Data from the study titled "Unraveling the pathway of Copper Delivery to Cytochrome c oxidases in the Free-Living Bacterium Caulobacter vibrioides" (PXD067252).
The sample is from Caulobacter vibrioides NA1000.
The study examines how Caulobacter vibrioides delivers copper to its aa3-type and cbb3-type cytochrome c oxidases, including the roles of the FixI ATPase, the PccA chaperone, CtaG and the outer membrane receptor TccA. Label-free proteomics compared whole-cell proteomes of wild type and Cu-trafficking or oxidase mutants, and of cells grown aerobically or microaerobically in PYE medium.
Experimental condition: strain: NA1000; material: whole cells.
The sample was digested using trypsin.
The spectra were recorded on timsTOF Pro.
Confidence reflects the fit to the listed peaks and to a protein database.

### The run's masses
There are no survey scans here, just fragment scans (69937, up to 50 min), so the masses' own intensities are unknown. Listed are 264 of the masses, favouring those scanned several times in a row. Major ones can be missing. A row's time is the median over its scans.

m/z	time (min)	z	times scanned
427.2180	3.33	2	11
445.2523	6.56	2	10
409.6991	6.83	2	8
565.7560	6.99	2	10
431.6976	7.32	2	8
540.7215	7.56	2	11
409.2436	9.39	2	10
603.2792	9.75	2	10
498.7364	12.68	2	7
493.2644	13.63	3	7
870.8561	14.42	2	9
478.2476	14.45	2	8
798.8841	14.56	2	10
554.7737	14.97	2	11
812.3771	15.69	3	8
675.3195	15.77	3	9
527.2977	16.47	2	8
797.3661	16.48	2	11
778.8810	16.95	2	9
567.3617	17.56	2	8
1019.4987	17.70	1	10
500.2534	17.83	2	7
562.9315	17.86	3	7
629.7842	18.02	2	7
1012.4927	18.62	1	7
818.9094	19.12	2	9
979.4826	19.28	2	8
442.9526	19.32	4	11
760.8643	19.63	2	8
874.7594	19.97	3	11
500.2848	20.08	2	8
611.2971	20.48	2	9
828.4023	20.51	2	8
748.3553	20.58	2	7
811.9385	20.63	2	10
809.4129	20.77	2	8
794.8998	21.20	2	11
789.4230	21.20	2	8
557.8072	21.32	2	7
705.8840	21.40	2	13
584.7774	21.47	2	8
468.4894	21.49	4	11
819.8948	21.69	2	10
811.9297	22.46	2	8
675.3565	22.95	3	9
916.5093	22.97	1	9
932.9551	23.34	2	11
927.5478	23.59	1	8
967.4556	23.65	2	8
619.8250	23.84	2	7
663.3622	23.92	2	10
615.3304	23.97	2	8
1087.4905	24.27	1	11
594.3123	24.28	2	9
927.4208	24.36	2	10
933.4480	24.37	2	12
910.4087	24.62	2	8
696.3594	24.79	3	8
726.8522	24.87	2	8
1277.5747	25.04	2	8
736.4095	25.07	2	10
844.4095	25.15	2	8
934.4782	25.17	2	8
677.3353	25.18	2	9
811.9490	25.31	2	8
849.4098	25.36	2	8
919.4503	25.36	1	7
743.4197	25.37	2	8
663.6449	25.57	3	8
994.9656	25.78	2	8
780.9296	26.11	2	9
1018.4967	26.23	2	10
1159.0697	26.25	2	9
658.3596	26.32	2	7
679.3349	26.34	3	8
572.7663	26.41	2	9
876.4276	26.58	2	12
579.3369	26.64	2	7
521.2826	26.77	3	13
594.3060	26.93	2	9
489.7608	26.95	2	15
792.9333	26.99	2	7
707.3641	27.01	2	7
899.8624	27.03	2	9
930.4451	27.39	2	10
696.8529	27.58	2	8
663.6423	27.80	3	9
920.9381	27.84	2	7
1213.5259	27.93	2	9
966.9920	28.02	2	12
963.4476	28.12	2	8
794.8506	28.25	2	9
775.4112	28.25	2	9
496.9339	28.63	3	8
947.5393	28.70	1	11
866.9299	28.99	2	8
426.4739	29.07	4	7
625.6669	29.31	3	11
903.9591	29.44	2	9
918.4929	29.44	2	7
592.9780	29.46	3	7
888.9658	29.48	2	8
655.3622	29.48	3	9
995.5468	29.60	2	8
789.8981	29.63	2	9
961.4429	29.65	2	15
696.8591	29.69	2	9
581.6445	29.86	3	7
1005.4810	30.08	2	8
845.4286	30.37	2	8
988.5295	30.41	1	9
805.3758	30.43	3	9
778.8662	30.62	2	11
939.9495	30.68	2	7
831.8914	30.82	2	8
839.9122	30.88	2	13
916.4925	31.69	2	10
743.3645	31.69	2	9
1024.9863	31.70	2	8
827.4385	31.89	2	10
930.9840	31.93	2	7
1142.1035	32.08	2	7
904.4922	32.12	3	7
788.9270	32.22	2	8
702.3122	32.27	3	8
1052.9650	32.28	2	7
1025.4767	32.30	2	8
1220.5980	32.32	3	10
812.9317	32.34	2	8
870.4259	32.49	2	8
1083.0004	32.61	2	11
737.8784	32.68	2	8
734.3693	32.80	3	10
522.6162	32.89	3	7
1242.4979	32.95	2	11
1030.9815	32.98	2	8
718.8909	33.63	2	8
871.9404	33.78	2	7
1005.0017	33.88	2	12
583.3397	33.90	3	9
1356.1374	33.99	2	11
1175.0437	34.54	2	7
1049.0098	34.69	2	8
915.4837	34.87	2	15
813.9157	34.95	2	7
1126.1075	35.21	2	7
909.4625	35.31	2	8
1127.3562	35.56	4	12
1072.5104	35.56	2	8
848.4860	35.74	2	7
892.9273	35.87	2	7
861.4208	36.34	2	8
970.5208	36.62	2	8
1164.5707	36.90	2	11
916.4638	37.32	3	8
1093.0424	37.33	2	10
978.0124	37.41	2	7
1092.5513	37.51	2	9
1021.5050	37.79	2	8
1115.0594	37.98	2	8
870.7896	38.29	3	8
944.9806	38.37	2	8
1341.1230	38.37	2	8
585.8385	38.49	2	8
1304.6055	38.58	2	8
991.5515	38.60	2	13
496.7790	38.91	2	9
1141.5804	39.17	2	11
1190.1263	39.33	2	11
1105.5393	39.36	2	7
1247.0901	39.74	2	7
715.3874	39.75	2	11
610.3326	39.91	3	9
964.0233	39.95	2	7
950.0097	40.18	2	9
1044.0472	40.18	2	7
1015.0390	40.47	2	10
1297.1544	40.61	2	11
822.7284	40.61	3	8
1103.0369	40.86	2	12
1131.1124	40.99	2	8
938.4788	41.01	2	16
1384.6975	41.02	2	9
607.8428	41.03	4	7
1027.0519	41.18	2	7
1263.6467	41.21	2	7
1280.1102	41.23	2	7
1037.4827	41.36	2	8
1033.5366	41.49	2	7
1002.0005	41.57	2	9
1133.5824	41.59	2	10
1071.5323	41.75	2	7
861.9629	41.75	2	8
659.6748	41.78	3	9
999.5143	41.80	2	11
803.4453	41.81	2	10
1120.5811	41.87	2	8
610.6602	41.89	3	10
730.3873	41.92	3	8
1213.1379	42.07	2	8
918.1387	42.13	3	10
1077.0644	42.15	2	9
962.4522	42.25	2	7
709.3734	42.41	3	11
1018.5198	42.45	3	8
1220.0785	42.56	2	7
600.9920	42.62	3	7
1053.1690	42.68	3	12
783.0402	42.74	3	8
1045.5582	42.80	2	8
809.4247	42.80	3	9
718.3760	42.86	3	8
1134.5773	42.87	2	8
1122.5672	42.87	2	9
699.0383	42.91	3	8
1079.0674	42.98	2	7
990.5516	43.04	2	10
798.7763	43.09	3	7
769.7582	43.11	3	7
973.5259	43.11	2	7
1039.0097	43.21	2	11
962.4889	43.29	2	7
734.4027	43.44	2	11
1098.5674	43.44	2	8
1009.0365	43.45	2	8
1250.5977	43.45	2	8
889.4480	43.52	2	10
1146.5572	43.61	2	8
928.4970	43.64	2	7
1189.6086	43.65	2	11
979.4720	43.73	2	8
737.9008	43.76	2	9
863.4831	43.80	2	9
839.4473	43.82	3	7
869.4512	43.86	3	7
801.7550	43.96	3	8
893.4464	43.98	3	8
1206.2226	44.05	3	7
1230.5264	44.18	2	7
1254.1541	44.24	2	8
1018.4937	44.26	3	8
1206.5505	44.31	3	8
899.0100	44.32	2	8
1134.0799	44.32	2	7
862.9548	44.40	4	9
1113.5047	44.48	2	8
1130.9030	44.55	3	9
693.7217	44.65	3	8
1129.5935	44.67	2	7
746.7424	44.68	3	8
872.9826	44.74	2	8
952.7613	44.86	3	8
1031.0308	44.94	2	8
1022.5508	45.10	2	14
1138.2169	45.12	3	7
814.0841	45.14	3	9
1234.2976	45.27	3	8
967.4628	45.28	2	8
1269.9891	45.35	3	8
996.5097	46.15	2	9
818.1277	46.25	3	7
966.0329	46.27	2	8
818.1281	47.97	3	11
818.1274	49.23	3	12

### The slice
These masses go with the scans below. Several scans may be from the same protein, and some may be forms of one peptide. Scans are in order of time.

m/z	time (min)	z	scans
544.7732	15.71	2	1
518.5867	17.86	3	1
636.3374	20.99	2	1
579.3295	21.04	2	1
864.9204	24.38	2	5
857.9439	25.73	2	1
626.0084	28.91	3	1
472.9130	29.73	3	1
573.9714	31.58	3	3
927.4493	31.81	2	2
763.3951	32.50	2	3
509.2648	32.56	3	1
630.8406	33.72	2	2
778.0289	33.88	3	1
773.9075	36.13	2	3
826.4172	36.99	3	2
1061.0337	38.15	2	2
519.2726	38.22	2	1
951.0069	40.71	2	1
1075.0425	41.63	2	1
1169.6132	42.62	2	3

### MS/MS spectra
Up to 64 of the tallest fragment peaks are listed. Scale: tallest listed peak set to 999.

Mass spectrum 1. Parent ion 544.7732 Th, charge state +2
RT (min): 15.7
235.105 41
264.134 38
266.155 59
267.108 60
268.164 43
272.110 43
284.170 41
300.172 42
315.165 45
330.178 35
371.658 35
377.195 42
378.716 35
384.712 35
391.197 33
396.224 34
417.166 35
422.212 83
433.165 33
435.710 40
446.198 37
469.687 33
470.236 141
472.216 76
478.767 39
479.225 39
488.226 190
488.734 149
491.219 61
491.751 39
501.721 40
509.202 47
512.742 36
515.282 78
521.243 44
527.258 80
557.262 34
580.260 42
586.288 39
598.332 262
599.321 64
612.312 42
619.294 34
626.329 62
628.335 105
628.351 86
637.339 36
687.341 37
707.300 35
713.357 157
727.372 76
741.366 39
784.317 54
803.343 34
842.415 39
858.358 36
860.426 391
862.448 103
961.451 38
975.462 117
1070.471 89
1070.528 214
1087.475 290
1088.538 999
Interpreted peaks: 284.170 y2+ | 470.236 y4+ | 598.332 y5+ | 713.357 y6+ | 860.426 y7+ | 975.462 y8+ | 488.226 y8++ | 491.219 b4+ | 842.415 y7-H2O+ | 479.225 y8-H2O++ | 1088.538 parent+ | 315.165 KGE internal | 391.197 FDK internal
ID: LDFDKGEHK, very high, 99%

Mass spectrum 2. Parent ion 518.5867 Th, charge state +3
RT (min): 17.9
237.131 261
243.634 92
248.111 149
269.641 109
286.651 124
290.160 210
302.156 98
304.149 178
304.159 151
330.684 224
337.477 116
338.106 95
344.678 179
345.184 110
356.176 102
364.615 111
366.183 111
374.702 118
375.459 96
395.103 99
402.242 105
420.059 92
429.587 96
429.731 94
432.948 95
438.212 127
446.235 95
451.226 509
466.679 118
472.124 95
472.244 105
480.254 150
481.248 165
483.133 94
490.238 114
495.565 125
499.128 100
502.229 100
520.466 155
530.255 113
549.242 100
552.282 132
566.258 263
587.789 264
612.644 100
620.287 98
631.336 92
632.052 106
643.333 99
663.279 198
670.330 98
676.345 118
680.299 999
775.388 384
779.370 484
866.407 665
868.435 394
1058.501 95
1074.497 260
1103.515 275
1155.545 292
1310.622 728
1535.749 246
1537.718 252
Interpreted peaks: 304.159 y2+ | 451.226 y3+ | 566.258 y4+ | 680.299 y5+ | 779.370 y6+ | 866.407 y7+ | 502.229 y8++ | 1074.497 y9+ | 1310.622 y11+ | 480.254 b4+ | 344.678 b6++ | 775.388 b7+ | 1103.515 b10+ | 663.279 y5-NH3+ | 1155.545 y10-H2O+ | 670.330 b6-H2O+ | 438.212 HSVN internal
ID: DKHVAHSVNDFER, very high, 99%

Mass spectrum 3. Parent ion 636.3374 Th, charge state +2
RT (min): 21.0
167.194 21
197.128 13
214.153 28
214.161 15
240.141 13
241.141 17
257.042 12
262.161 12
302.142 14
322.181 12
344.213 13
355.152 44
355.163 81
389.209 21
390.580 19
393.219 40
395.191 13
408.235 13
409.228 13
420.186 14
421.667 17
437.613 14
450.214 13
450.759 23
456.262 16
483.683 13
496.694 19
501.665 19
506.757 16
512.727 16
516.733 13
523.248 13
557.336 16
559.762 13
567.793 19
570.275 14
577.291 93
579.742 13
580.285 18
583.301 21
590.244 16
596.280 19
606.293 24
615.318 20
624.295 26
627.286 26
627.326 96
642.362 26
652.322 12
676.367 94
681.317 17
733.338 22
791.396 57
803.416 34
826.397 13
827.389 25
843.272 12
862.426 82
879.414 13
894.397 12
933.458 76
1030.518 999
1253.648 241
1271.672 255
Interpreted peaks: 389.209 y4+ | 577.291 y6+ | 676.367 y7+ | 791.396 y8+ | 862.426 y9+ | 933.458 y10+ | 1030.518 y11+ | 506.757 y11-H2O++ | 322.181 b3-NH3+ | 393.219 b4-NH3+ | 214.153 a2+ | 627.326 parent-H2O++ | 355.163 PAAD internal
ID: QIPAADVSTQGGK, high, 90%

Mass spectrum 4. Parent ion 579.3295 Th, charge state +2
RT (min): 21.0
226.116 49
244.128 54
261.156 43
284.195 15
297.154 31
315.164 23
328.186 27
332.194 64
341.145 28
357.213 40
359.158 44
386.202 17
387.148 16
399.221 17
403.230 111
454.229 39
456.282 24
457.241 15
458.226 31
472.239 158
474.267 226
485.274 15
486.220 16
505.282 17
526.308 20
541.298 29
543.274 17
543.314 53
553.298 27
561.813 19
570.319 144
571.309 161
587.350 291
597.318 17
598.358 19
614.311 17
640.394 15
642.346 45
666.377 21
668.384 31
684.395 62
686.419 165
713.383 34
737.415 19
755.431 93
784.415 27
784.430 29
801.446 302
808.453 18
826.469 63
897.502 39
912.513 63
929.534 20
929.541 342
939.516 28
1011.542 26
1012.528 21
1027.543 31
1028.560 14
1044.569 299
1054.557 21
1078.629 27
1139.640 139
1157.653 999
Interpreted peaks: 261.156 y2+ | 332.194 y3+ | 403.230 y4+ | 474.267 y5+ | 587.350 y6+ | 686.419 y7+ | 801.446 y8+ | 929.541 y9+ | 1044.569 y10+ | 357.213 b3+ | 472.239 b4+ | 571.309 b5+ | 684.395 b6+ | 755.431 b7+ | 826.469 b8+ | 897.502 b9+ | 1011.542 b10+ | 244.128 y2-NH3+ | 315.164 y3-NH3+ | 386.202 y4-NH3+ | 457.241 y5-NH3+ | 784.415 y8-NH3+ | 912.513 y9-NH3+ | 1027.543 y10-NH3+ | 454.229 b4-H2O+ | 553.298 b5-H2O+ | 666.377 b6-H2O+ | 737.415 b7-H2O+ | 808.453 b8-H2O+ | 543.314 a5+ | 570.319 parent-H2O++ | 1157.653 parent+ | 284.195 VIA internal | 328.186 DVI internal | 359.158 DKD internal | 399.221 DVIA internal | 456.282 KDVI internal | 458.226 DKDV internal
ID: LDKDVIAAANK, very high, 99%

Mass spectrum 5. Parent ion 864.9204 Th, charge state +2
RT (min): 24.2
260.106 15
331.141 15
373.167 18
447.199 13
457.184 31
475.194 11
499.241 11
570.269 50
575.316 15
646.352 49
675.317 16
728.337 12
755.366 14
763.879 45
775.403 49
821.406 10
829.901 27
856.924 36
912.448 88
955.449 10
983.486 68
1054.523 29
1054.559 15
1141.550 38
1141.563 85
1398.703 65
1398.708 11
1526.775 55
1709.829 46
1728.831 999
Interpreted peaks: 575.316 y5+ | 646.352 y6+ | 775.403 y7+ | 912.448 y8+ | 983.486 y9+ | 1054.523 y10+ | 1141.563 y11+ | 1398.703 y14+ | 1526.775 y15+ | 763.879 y15++ | 331.141 b3+ | 475.194 b5+ | 675.317 b7+ | 755.366 y15-NH3++ | 457.184 b5-H2O+ | 570.269 b6-H2O+ | 728.337 b8-H2O+ | 447.199 a5+ | 1728.831 parent+
ID: AMQGSISAAHEAGLTER, very high, 99%

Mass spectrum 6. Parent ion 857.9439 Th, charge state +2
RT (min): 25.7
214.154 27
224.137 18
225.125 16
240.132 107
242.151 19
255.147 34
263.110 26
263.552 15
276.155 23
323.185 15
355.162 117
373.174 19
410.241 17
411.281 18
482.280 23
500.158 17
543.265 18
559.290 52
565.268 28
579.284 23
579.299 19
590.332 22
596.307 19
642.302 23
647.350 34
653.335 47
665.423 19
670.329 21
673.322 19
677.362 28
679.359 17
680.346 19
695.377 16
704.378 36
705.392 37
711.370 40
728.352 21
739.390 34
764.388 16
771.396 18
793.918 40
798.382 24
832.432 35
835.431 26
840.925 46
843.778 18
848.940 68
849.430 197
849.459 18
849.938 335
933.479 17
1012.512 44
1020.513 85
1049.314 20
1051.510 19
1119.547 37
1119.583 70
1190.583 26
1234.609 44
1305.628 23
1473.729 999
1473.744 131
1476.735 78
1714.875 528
Against scan 3, this peptide measures about 443.21 Da heavier. Moved by the same mass: that scan's y4+ to 832.432 (y7+ here), y6+ to 1020.513 (y9+ here), y7+ to 1119.583 (y10+ here), y8+ to 1234.609 (y11+ here), y9+ to 1305.628 (y12+ here).
Interpreted peaks: 276.155 y2+ | 590.332 y4+ | 647.350 y5+ | 704.378 y6+ | 832.432 y7+ | 933.479 y8+ | 1020.513 y9+ | 1119.583 y10+ | 1234.609 y11+ | 1305.628 y12+ | 653.335 y12++ | 1473.729 y14+ | 793.918 y15++ | 242.151 b2+ | 410.241 b4+ | 596.307 b6+ | 695.377 b7+ | 728.352 y14-H2O++ | 224.137 b2-H2O+ | 225.125 b2-NH3+ | 579.284 b6-NH3+ | 677.362 b7-H2O+ | 764.388 b8-H2O+ | 1051.510 b11-NH3+ | 711.370 b14-H2O++ | 214.154 a2+ | 848.940 parent-H2O++ | 849.430 parent-NH3++ | 1714.875 parent+ | 355.162 PAAD internal | 373.174 ADVS internal | 849.938 parent-NH3++ iso1
ID: QIPAADVSTQGGKWEK, very high, 99%

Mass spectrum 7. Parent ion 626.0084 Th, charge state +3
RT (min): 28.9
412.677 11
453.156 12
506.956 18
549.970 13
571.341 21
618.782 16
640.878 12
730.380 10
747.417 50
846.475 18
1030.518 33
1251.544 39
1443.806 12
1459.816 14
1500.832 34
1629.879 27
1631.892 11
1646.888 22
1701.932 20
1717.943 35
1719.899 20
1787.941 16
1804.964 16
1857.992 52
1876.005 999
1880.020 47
Interpreted peaks: 747.417 y6+ | 846.475 y7+ | 571.341 y10++ | 1646.888 y14+ | 1717.943 y15+ | 1804.964 y16+ | 1030.518 b10+ | 730.380 y6-NH3+ | 640.878 y11-NH3++ | 1443.806 y12-NH3+ | 1500.832 y13-NH3+ | 1629.879 y14-NH3+ | 1787.941 y16-NH3+ | 1876.005 parent+
ID: ASAEGYRPVVVTLSDRR, high, 90%

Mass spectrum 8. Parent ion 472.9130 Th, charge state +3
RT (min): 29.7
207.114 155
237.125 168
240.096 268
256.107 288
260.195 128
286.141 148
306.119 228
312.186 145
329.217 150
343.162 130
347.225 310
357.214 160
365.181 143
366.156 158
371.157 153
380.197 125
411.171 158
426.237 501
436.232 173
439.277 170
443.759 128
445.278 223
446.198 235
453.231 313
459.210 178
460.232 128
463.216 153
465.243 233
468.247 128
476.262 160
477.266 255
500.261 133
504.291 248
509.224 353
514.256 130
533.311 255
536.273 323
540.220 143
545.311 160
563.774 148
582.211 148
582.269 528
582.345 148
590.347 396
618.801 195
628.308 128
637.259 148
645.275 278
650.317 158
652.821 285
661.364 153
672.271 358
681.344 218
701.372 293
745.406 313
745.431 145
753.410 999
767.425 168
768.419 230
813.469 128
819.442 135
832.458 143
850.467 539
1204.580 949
Interpreted peaks: 260.195 y2+ | 347.225 y3+ | 533.311 y4+ | 1204.580 y10+ | 650.317 b6+ | 329.217 y3-H2O+ | 536.273 y9-H2O++
ID: IVDQGHAYWSIK, high, 90%

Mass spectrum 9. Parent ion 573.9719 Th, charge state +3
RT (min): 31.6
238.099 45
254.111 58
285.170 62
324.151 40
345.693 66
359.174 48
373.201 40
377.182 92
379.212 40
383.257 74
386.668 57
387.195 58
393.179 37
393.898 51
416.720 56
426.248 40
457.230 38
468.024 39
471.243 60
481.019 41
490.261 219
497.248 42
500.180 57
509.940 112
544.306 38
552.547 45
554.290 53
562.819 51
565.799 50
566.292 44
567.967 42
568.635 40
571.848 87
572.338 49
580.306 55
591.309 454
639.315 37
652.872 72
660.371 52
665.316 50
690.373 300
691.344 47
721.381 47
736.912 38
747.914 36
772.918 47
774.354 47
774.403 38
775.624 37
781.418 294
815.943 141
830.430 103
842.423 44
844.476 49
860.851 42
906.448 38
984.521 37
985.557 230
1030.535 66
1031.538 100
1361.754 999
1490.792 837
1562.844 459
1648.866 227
Compared with scan 7, this peptide measures about 156.11 Da lighter. Recurring here: that scan's b10+. Moved by the same mass: scan 7's y6+ to 591.309 (y5+ here), y7+ to 690.373 (y6+ here), y14+ to 1490.792 (y13+ here), y16+ to 1648.866 (y15+ here).
Interpreted peaks: 377.182 y3+ | 490.261 y4+ | 591.309 y5+ | 690.373 y6+ | 345.693 y6++ | 985.557 y9+ | 652.872 y11++ | 1361.754 y12+ | 1490.792 y13+ | 781.418 y14++ | 1648.866 y15+ | 1030.535 b10+ | 562.819 y10-NH3++ | 457.230 b9-H2O++ | 567.967 parent-H2O+++
ID: ASAEGYRPVVVTLSDR, very high, 99%

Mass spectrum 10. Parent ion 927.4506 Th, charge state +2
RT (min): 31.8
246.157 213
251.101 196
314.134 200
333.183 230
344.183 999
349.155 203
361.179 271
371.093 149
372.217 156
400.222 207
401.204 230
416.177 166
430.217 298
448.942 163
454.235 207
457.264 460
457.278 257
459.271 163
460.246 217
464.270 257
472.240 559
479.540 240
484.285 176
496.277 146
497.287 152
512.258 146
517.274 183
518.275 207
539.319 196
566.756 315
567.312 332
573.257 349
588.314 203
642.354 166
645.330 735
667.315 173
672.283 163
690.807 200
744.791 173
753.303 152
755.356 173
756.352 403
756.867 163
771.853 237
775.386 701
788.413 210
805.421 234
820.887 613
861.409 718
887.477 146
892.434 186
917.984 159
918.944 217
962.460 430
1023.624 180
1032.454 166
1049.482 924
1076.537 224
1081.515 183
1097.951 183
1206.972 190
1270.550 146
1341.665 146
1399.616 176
Interpreted peaks: 246.157 y2+ | 361.179 y3+ | 460.246 y4+ | 517.274 y5+ | 588.314 y6+ | 645.330 y7+ | 861.409 y9+ | 962.460 y10+ | 1049.482 y11+ | 344.183 b3+ | 457.264 b4+ | 642.354 b7+ | 805.421 b8+ | 892.434 b9+ | 756.352 y8-H2O+ | 1032.454 y11-NH3+ | 690.807 y15-NH3++ | 496.277 b5-H2O+ | 567.312 b6-H2O+ | 918.944 parent-NH3++ | 251.101 YS internal
ID: TIELGAGYSTSEGAGVDAR, very high, 99%

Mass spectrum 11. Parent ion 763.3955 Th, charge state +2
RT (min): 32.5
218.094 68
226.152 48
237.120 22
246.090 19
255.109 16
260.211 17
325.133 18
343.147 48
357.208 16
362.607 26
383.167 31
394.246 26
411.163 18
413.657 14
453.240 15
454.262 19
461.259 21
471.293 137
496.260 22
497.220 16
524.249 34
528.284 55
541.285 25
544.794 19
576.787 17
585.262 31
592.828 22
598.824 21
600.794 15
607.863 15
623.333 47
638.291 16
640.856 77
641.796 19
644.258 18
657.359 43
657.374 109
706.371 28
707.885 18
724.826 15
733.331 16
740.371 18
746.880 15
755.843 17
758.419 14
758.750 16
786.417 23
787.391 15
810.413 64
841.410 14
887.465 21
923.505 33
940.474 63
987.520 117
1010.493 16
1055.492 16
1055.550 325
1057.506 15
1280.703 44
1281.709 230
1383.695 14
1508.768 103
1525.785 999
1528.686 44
Interpreted peaks: 471.293 y4+ | 657.374 y5+ | 786.417 y6+ | 887.465 y7+ | 1055.550 y9+ | 528.284 y9++ | 1280.703 y11+ | 640.856 y11++ | 706.371 y12++ | 246.090 b2+ | 343.147 b3+ | 740.371 b7+ | 1055.492 b9+ | 576.787 b10++ | 357.208 y3-NH3+ | 454.262 y4-NH3+ | 940.474 y8-H2O+ | 325.133 b3-H2O+ | 218.094 a2+ | 1525.785 parent+ | 394.246 PKPA internal
ID: NMPKPATEWPNLK, very high, 99%

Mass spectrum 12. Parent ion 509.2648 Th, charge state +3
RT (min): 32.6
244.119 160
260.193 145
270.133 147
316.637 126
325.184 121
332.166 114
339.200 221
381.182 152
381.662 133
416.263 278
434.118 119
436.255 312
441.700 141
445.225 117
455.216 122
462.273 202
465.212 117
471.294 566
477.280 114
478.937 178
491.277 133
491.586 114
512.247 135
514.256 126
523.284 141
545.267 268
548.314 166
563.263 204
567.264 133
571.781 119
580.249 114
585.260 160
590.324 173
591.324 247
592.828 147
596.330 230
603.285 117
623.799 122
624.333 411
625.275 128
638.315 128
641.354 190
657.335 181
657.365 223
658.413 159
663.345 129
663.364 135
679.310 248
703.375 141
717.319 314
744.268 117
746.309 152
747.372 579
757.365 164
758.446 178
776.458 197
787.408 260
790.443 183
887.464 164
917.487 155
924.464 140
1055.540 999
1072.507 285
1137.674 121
Same neutral mass as scan 11, at another charge and at about the same time. The peaks in common include that scan's y4+, y5+, y7+ and y9+.
Interpreted peaks: 260.193 y2+ | 471.294 y4+ | 657.365 y5+ | 887.464 y7+ | 1055.540 y9+ | 625.275 b11-NH3++
ID: NMPKPATEWPNLK, high, 90%

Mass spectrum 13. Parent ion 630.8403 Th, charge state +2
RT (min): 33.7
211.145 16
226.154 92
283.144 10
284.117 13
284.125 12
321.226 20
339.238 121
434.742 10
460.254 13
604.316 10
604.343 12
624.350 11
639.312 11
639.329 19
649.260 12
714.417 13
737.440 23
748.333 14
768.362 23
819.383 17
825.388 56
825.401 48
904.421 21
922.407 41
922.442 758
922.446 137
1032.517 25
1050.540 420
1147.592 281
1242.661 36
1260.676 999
Interpreted peaks: no assignments
ID: unassigned

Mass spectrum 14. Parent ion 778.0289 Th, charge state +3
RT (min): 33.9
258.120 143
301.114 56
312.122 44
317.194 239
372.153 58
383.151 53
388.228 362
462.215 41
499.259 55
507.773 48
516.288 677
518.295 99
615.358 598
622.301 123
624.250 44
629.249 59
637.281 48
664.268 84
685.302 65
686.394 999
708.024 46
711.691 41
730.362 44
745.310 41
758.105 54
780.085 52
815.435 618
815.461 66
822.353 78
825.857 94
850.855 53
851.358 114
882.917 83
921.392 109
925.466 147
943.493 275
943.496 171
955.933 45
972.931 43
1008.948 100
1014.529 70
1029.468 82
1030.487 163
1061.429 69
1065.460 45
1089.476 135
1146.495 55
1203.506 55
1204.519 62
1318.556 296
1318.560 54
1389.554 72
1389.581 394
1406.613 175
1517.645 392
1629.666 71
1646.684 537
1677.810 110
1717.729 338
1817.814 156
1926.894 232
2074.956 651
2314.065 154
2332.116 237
Interpreted peaks: 317.194 y3+ | 388.228 y4+ | 516.288 y5+ | 615.358 y6+ | 686.394 y7+ | 815.435 y8+ | 943.496 y9+ | 1014.529 y10+ | 507.773 y10++ | 622.301 y13++ | 1677.810 y17+ | 882.917 y18++ | 2074.956 y20+ | 258.120 b2+ | 921.392 b7+ | 1089.476 b9+ | 1146.495 b10+ | 1203.506 b11+ | 1318.556 b12+ | 1389.581 b13+ | 1517.645 b14+ | 1646.684 b15+ | 1717.729 b16+ | 972.931 b18++ | 499.259 y5-NH3+ | 955.933 y19-NH3++ | 1029.468 y20-NH3++ | 637.281 b5-H2O+ | 1629.666 b15-NH3+ | 850.855 b16-NH3++ | 301.114 AGGD internal | 372.153 GDAQ internal | 1204.519 b11+ iso1
ID: AWFYSHEPAGGDAQEAVQAAAR, very high, 99%

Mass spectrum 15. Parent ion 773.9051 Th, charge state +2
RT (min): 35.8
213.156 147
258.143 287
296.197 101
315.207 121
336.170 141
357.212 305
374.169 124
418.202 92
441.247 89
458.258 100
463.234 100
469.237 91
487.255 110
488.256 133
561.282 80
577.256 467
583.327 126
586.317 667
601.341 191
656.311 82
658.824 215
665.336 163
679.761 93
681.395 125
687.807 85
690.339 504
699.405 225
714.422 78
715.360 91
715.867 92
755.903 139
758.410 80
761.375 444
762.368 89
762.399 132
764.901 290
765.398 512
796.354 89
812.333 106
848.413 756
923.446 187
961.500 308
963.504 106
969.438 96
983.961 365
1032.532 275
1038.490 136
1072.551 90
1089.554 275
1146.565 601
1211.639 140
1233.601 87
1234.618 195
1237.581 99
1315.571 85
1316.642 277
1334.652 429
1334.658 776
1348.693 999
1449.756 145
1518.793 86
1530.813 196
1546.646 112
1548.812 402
Interpreted peaks: 577.256 y5+ | 690.339 y6+ | 761.375 y7+ | 848.413 y8+ | 961.500 y9+ | 1032.532 y10+ | 1089.554 y11+ | 1146.565 y12+ | 1233.601 y13+ | 1334.652 y14+ | 213.156 b2+ | 458.258 b5+ | 586.317 b7+ | 699.405 b8+ | 374.169 y3-NH3+ | 1316.642 y14-H2O+ | 658.824 y14-H2O++ | 715.360 y15-H2O++ | 715.867 y15-NH3++ | 296.197 b3-H2O+ | 681.395 b8-H2O+ | 764.901 parent-H2O++ | 765.398 parent-NH3++
ID: VLTSGGALSALDATDR, very high, 99%

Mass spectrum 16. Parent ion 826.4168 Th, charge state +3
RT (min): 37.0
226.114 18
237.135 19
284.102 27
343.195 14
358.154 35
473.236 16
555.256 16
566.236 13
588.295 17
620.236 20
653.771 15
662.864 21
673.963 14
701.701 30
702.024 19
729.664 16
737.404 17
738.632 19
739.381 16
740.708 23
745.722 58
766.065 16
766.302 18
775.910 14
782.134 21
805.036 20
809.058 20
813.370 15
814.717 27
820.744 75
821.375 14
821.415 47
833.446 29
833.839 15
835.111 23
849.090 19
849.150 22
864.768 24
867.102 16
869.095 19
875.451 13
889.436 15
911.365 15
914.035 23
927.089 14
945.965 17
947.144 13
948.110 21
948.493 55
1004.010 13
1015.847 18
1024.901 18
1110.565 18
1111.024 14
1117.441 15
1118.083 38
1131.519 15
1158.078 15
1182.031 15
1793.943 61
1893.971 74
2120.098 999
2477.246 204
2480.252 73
Interpreted peaks: 737.404 y6+ | 833.446 y14++ | 1793.943 y15+ | 2120.098 y18+ | 358.154 b3+ | 566.236 b5-NH3+ | 820.744 parent-NH3+++ | 2477.246 parent+
ID: GWNPQTQTNPFEALRPSQHLR, low, 60%; other, low, 40%

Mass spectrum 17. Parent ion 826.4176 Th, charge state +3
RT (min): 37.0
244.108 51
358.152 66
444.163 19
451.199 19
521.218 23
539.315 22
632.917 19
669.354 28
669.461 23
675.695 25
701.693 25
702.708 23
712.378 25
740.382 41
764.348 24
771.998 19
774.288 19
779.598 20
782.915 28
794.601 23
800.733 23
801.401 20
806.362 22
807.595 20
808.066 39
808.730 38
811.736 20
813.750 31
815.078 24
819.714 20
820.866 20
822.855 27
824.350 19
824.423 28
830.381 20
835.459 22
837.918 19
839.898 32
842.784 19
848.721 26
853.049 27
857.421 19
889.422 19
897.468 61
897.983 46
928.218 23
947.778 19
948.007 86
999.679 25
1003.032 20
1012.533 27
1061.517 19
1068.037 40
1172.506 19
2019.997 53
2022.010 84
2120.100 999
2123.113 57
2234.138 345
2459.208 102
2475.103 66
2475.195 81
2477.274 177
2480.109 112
Interpreted peaks: 539.315 y9++ | 782.915 y13++ | 897.468 y15++ | 948.007 y16++ | 2120.100 y18+ | 2234.138 y19+ | 244.108 b2+ | 358.152 b3+ | 1003.032 y17-H2O++
ID: GWNPQTQTNPFEALRPSQHLR, high, 90%

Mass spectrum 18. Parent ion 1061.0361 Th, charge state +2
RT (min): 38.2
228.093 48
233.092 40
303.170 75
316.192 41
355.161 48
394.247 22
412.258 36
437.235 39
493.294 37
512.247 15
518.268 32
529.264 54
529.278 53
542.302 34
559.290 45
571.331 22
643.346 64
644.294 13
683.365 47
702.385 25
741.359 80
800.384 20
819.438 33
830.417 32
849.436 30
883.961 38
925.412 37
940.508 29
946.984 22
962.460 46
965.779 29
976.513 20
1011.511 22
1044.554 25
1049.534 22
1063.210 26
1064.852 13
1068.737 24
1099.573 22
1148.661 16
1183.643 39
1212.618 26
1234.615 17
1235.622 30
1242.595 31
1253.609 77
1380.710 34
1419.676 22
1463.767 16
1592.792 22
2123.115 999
Interpreted peaks: 529.278 y4+ | 644.294 y5+ | 741.359 y6+ | 1234.615 y10+ | 1419.676 y12+ | 1011.511 y18++ | 702.385 b7+ | 1380.710 b13+ | 1592.792 b15+ | 512.247 y4-NH3+
ID: VMLLSSAGQWVAHPDPEQR, high, 90%

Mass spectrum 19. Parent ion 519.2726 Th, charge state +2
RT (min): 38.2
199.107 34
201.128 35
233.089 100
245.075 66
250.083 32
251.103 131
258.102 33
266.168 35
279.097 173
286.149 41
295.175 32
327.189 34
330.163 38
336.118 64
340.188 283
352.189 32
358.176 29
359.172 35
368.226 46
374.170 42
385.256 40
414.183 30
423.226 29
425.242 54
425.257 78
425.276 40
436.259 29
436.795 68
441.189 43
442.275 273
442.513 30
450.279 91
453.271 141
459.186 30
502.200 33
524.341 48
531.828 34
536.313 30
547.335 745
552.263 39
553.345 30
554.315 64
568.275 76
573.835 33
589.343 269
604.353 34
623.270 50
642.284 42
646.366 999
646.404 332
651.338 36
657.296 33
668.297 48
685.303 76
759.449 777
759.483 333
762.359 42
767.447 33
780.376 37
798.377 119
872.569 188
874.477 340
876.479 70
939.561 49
Interpreted peaks: 385.256 y3+ | 442.275 y4+ | 589.343 y5+ | 295.175 y5++ | 646.366 y6+ | 759.449 y7+ | 874.477 y8+ | 279.097 b2+ | 368.226 y3-NH3+ | 374.170 b3-H2O+ | 251.103 a2+ | 359.172 GFGP internal
ID: YDLGFGPIR, very high, 99%
Probable co-eluting peptide: LDETPELIVPFKR, charge 3, m/z 519.63; its peaks: 450.279 y3+ | 547.335 y4+ | 646.404 y5+ | 685.303 b6+ | 759.483 y6+ | 872.569 y7+

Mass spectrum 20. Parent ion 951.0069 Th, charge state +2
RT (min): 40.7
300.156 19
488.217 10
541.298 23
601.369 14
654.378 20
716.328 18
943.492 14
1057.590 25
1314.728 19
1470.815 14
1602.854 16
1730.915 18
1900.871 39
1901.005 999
Interpreted peaks: 601.369 y5+ | 1057.590 y9+ | 1314.728 y11+ | 1470.815 y13+ | 1730.915 y15+ | 300.156 b3+ | 488.217 b5+ | 716.328 b7+ | 943.492 b9+ | 1901.005 parent+
ID: AVEMGVEKVELDELLAR, high, 90%

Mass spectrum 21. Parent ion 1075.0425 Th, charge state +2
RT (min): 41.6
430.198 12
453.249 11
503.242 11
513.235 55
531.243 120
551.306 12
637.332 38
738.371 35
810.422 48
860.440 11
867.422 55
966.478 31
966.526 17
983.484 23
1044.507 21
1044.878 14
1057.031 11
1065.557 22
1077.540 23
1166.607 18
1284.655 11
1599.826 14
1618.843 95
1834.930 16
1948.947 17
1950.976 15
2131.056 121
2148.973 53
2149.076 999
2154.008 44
Interpreted peaks: 637.332 y5+ | 738.371 y6+ | 867.422 y7+ | 966.478 y8+ | 1166.607 y10+ | 1618.843 y15+ | 860.440 y16++ | 1948.947 y18+ | 430.198 b4+ | 531.243 b5+ | 983.484 b10+ | 513.235 b5-H2O+ | 2149.076 parent+ | 453.249 PQGGI internal
ID: LSDNTPQGGISLVETSFEVR, high, 90%

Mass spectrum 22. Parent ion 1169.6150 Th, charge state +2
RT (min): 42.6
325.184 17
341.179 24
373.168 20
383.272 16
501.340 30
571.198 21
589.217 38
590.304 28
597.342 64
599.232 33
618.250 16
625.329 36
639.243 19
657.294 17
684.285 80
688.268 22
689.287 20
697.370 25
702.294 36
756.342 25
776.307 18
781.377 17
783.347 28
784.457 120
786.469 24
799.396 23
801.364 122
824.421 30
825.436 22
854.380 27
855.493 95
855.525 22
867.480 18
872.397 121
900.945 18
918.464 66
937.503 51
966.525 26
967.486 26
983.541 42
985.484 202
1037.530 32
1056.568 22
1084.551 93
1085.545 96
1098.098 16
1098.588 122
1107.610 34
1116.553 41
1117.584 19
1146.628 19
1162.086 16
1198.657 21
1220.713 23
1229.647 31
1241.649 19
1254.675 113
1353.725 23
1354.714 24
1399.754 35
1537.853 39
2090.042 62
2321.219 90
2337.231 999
Interpreted peaks: 501.340 y5+ | 784.457 y8+ | 855.493 y9+ | 983.541 y10+ | 1098.588 y11+ | 1254.675 y13+ | 1353.725 y14+ | 1537.853 y16+ | 373.168 b4+ | 688.268 b7+ | 801.364 b8+ | 872.397 b9+ | 985.484 b10+ | 1084.551 b11+ | 966.525 y10-NH3+ | 599.232 b6-H2O+ | 783.347 b8-H2O+ | 854.380 b9-H2O+ | 967.486 b10-H2O+
ID: VSADEDAIALVGVDQAPDAGLLAK, high, 90%
Probable co-eluting peptide: AAPTANVAQIAVLAQGQAANGLMR, charge 2, m/z 1168.63; its peaks: 341.179 b4+ | 590.304 y5+ | 625.329 b7+ | 824.421 b9+ | 937.503 b10+ | 1107.610 b12+ | 1116.553 y11+ | 1229.647 y12+ | 1399.754 y14+

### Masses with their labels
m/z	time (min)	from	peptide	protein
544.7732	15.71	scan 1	LDFDKGEHK	Glutathione S-transferase (A0A0H3C8D0)
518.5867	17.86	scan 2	DKHVAHSVNDFER	Uncharacterized protein (A0A0H3CAB0)
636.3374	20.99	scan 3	QIPAADVSTQGGK	D-3-phosphoglycerate dehydrogenase (A0A0H3CCT7)
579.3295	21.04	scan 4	LDKDVIAAANK	D-3-phosphoglycerate dehydrogenase (A0A0H3CCT7)
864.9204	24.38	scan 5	AMQGSISAAHEAGLTER	Methyl-accepting chemotaxis protein (A0A0H3CBW6)
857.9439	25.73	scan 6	QIPAADVSTQGGKWEK	D-3-phosphoglycerate dehydrogenase (A0A0H3CCT7)
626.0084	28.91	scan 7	ASAEGYRPVVVTLSDRR	Translocation and assembly module subunit TamA (A0A0H3C7Z3)
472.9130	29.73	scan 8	IVDQGHAYWSIK	Phosphoglycerate mutase (A0A0H3C9Z2)
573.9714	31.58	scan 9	ASAEGYRPVVVTLSDR	Translocation and assembly module subunit TamA (A0A0H3C7Z3)
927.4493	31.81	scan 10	TIELGAGYSTSEGAGVDAR	Translocation and assembly module subunit TamA (A0A0H3C7Z3)
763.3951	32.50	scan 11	NMPKPATEWPNLK	Glutathione S-transferase (A0A0H3C8D0)
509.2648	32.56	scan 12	NMPKPATEWPNLK	Glutathione S-transferase (A0A0H3C8D0)
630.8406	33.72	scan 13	unassigned	-
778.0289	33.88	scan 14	AWFYSHEPAGGDAQEAVQAAAR	Glutathione S-transferase (A0A0H3C8D0)
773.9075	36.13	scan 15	VLTSGGALSALDATDR	cutC
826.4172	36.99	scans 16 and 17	GWNPQTQTNPFEALRPSQHLR	Metallo-beta-lactamase protein (A0A0H3C7Z2)
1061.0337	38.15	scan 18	VMLLSSAGQWVAHPDPEQR	Methyl-accepting chemotaxis protein (A0A0H3CBW6)
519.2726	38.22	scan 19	YDLGFGPIR	Translocation and assembly module subunit TamA (A0A0H3C7Z3)
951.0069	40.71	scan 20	AVEMGVEKVELDELLAR	D-3-phosphoglycerate dehydrogenase (A0A0H3CCT7)
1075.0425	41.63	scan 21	LSDNTPQGGISLVETSFEVR	Translocation and assembly module subunit TamA (A0A0H3C7Z3)
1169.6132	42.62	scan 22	VSADEDAIALVGVDQAPDAGLLAK	D-3-phosphoglycerate dehydrogenase (A0A0H3CCT7)

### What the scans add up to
- Scans 1, 11, 12 and 14: 3 peptides of Glutathione S-transferase (CCNA_01602, A0A0H3C8D0). These scans cover residues 32-40, 111-132 and 173-185 of its 212 residues.
- Scans 3, 4, 6, 20 and 22: 5 peptides of D-3-phosphoglycerate dehydrogenase (CCNA_03322, A0A0H3CCT7). These scans cover residues 56-66, 117-132, 180-196 and 488-511 of its 526 residues.
- Scans 5 and 18: 2 peptides of Methyl-accepting chemotaxis protein (CCNA_02364, A0A0H3CBW6). These scans cover residues 72-88 and 232-250 of its 781 residues.
- Scans 7, 9, 10, 19 and 21: 5 peptides of Translocation and assembly module subunit TamA (CCNA_01675, A0A0H3C7Z3). These scans cover residues 253-269, 272-290, 502-521 and 560-568 of its 594 residues.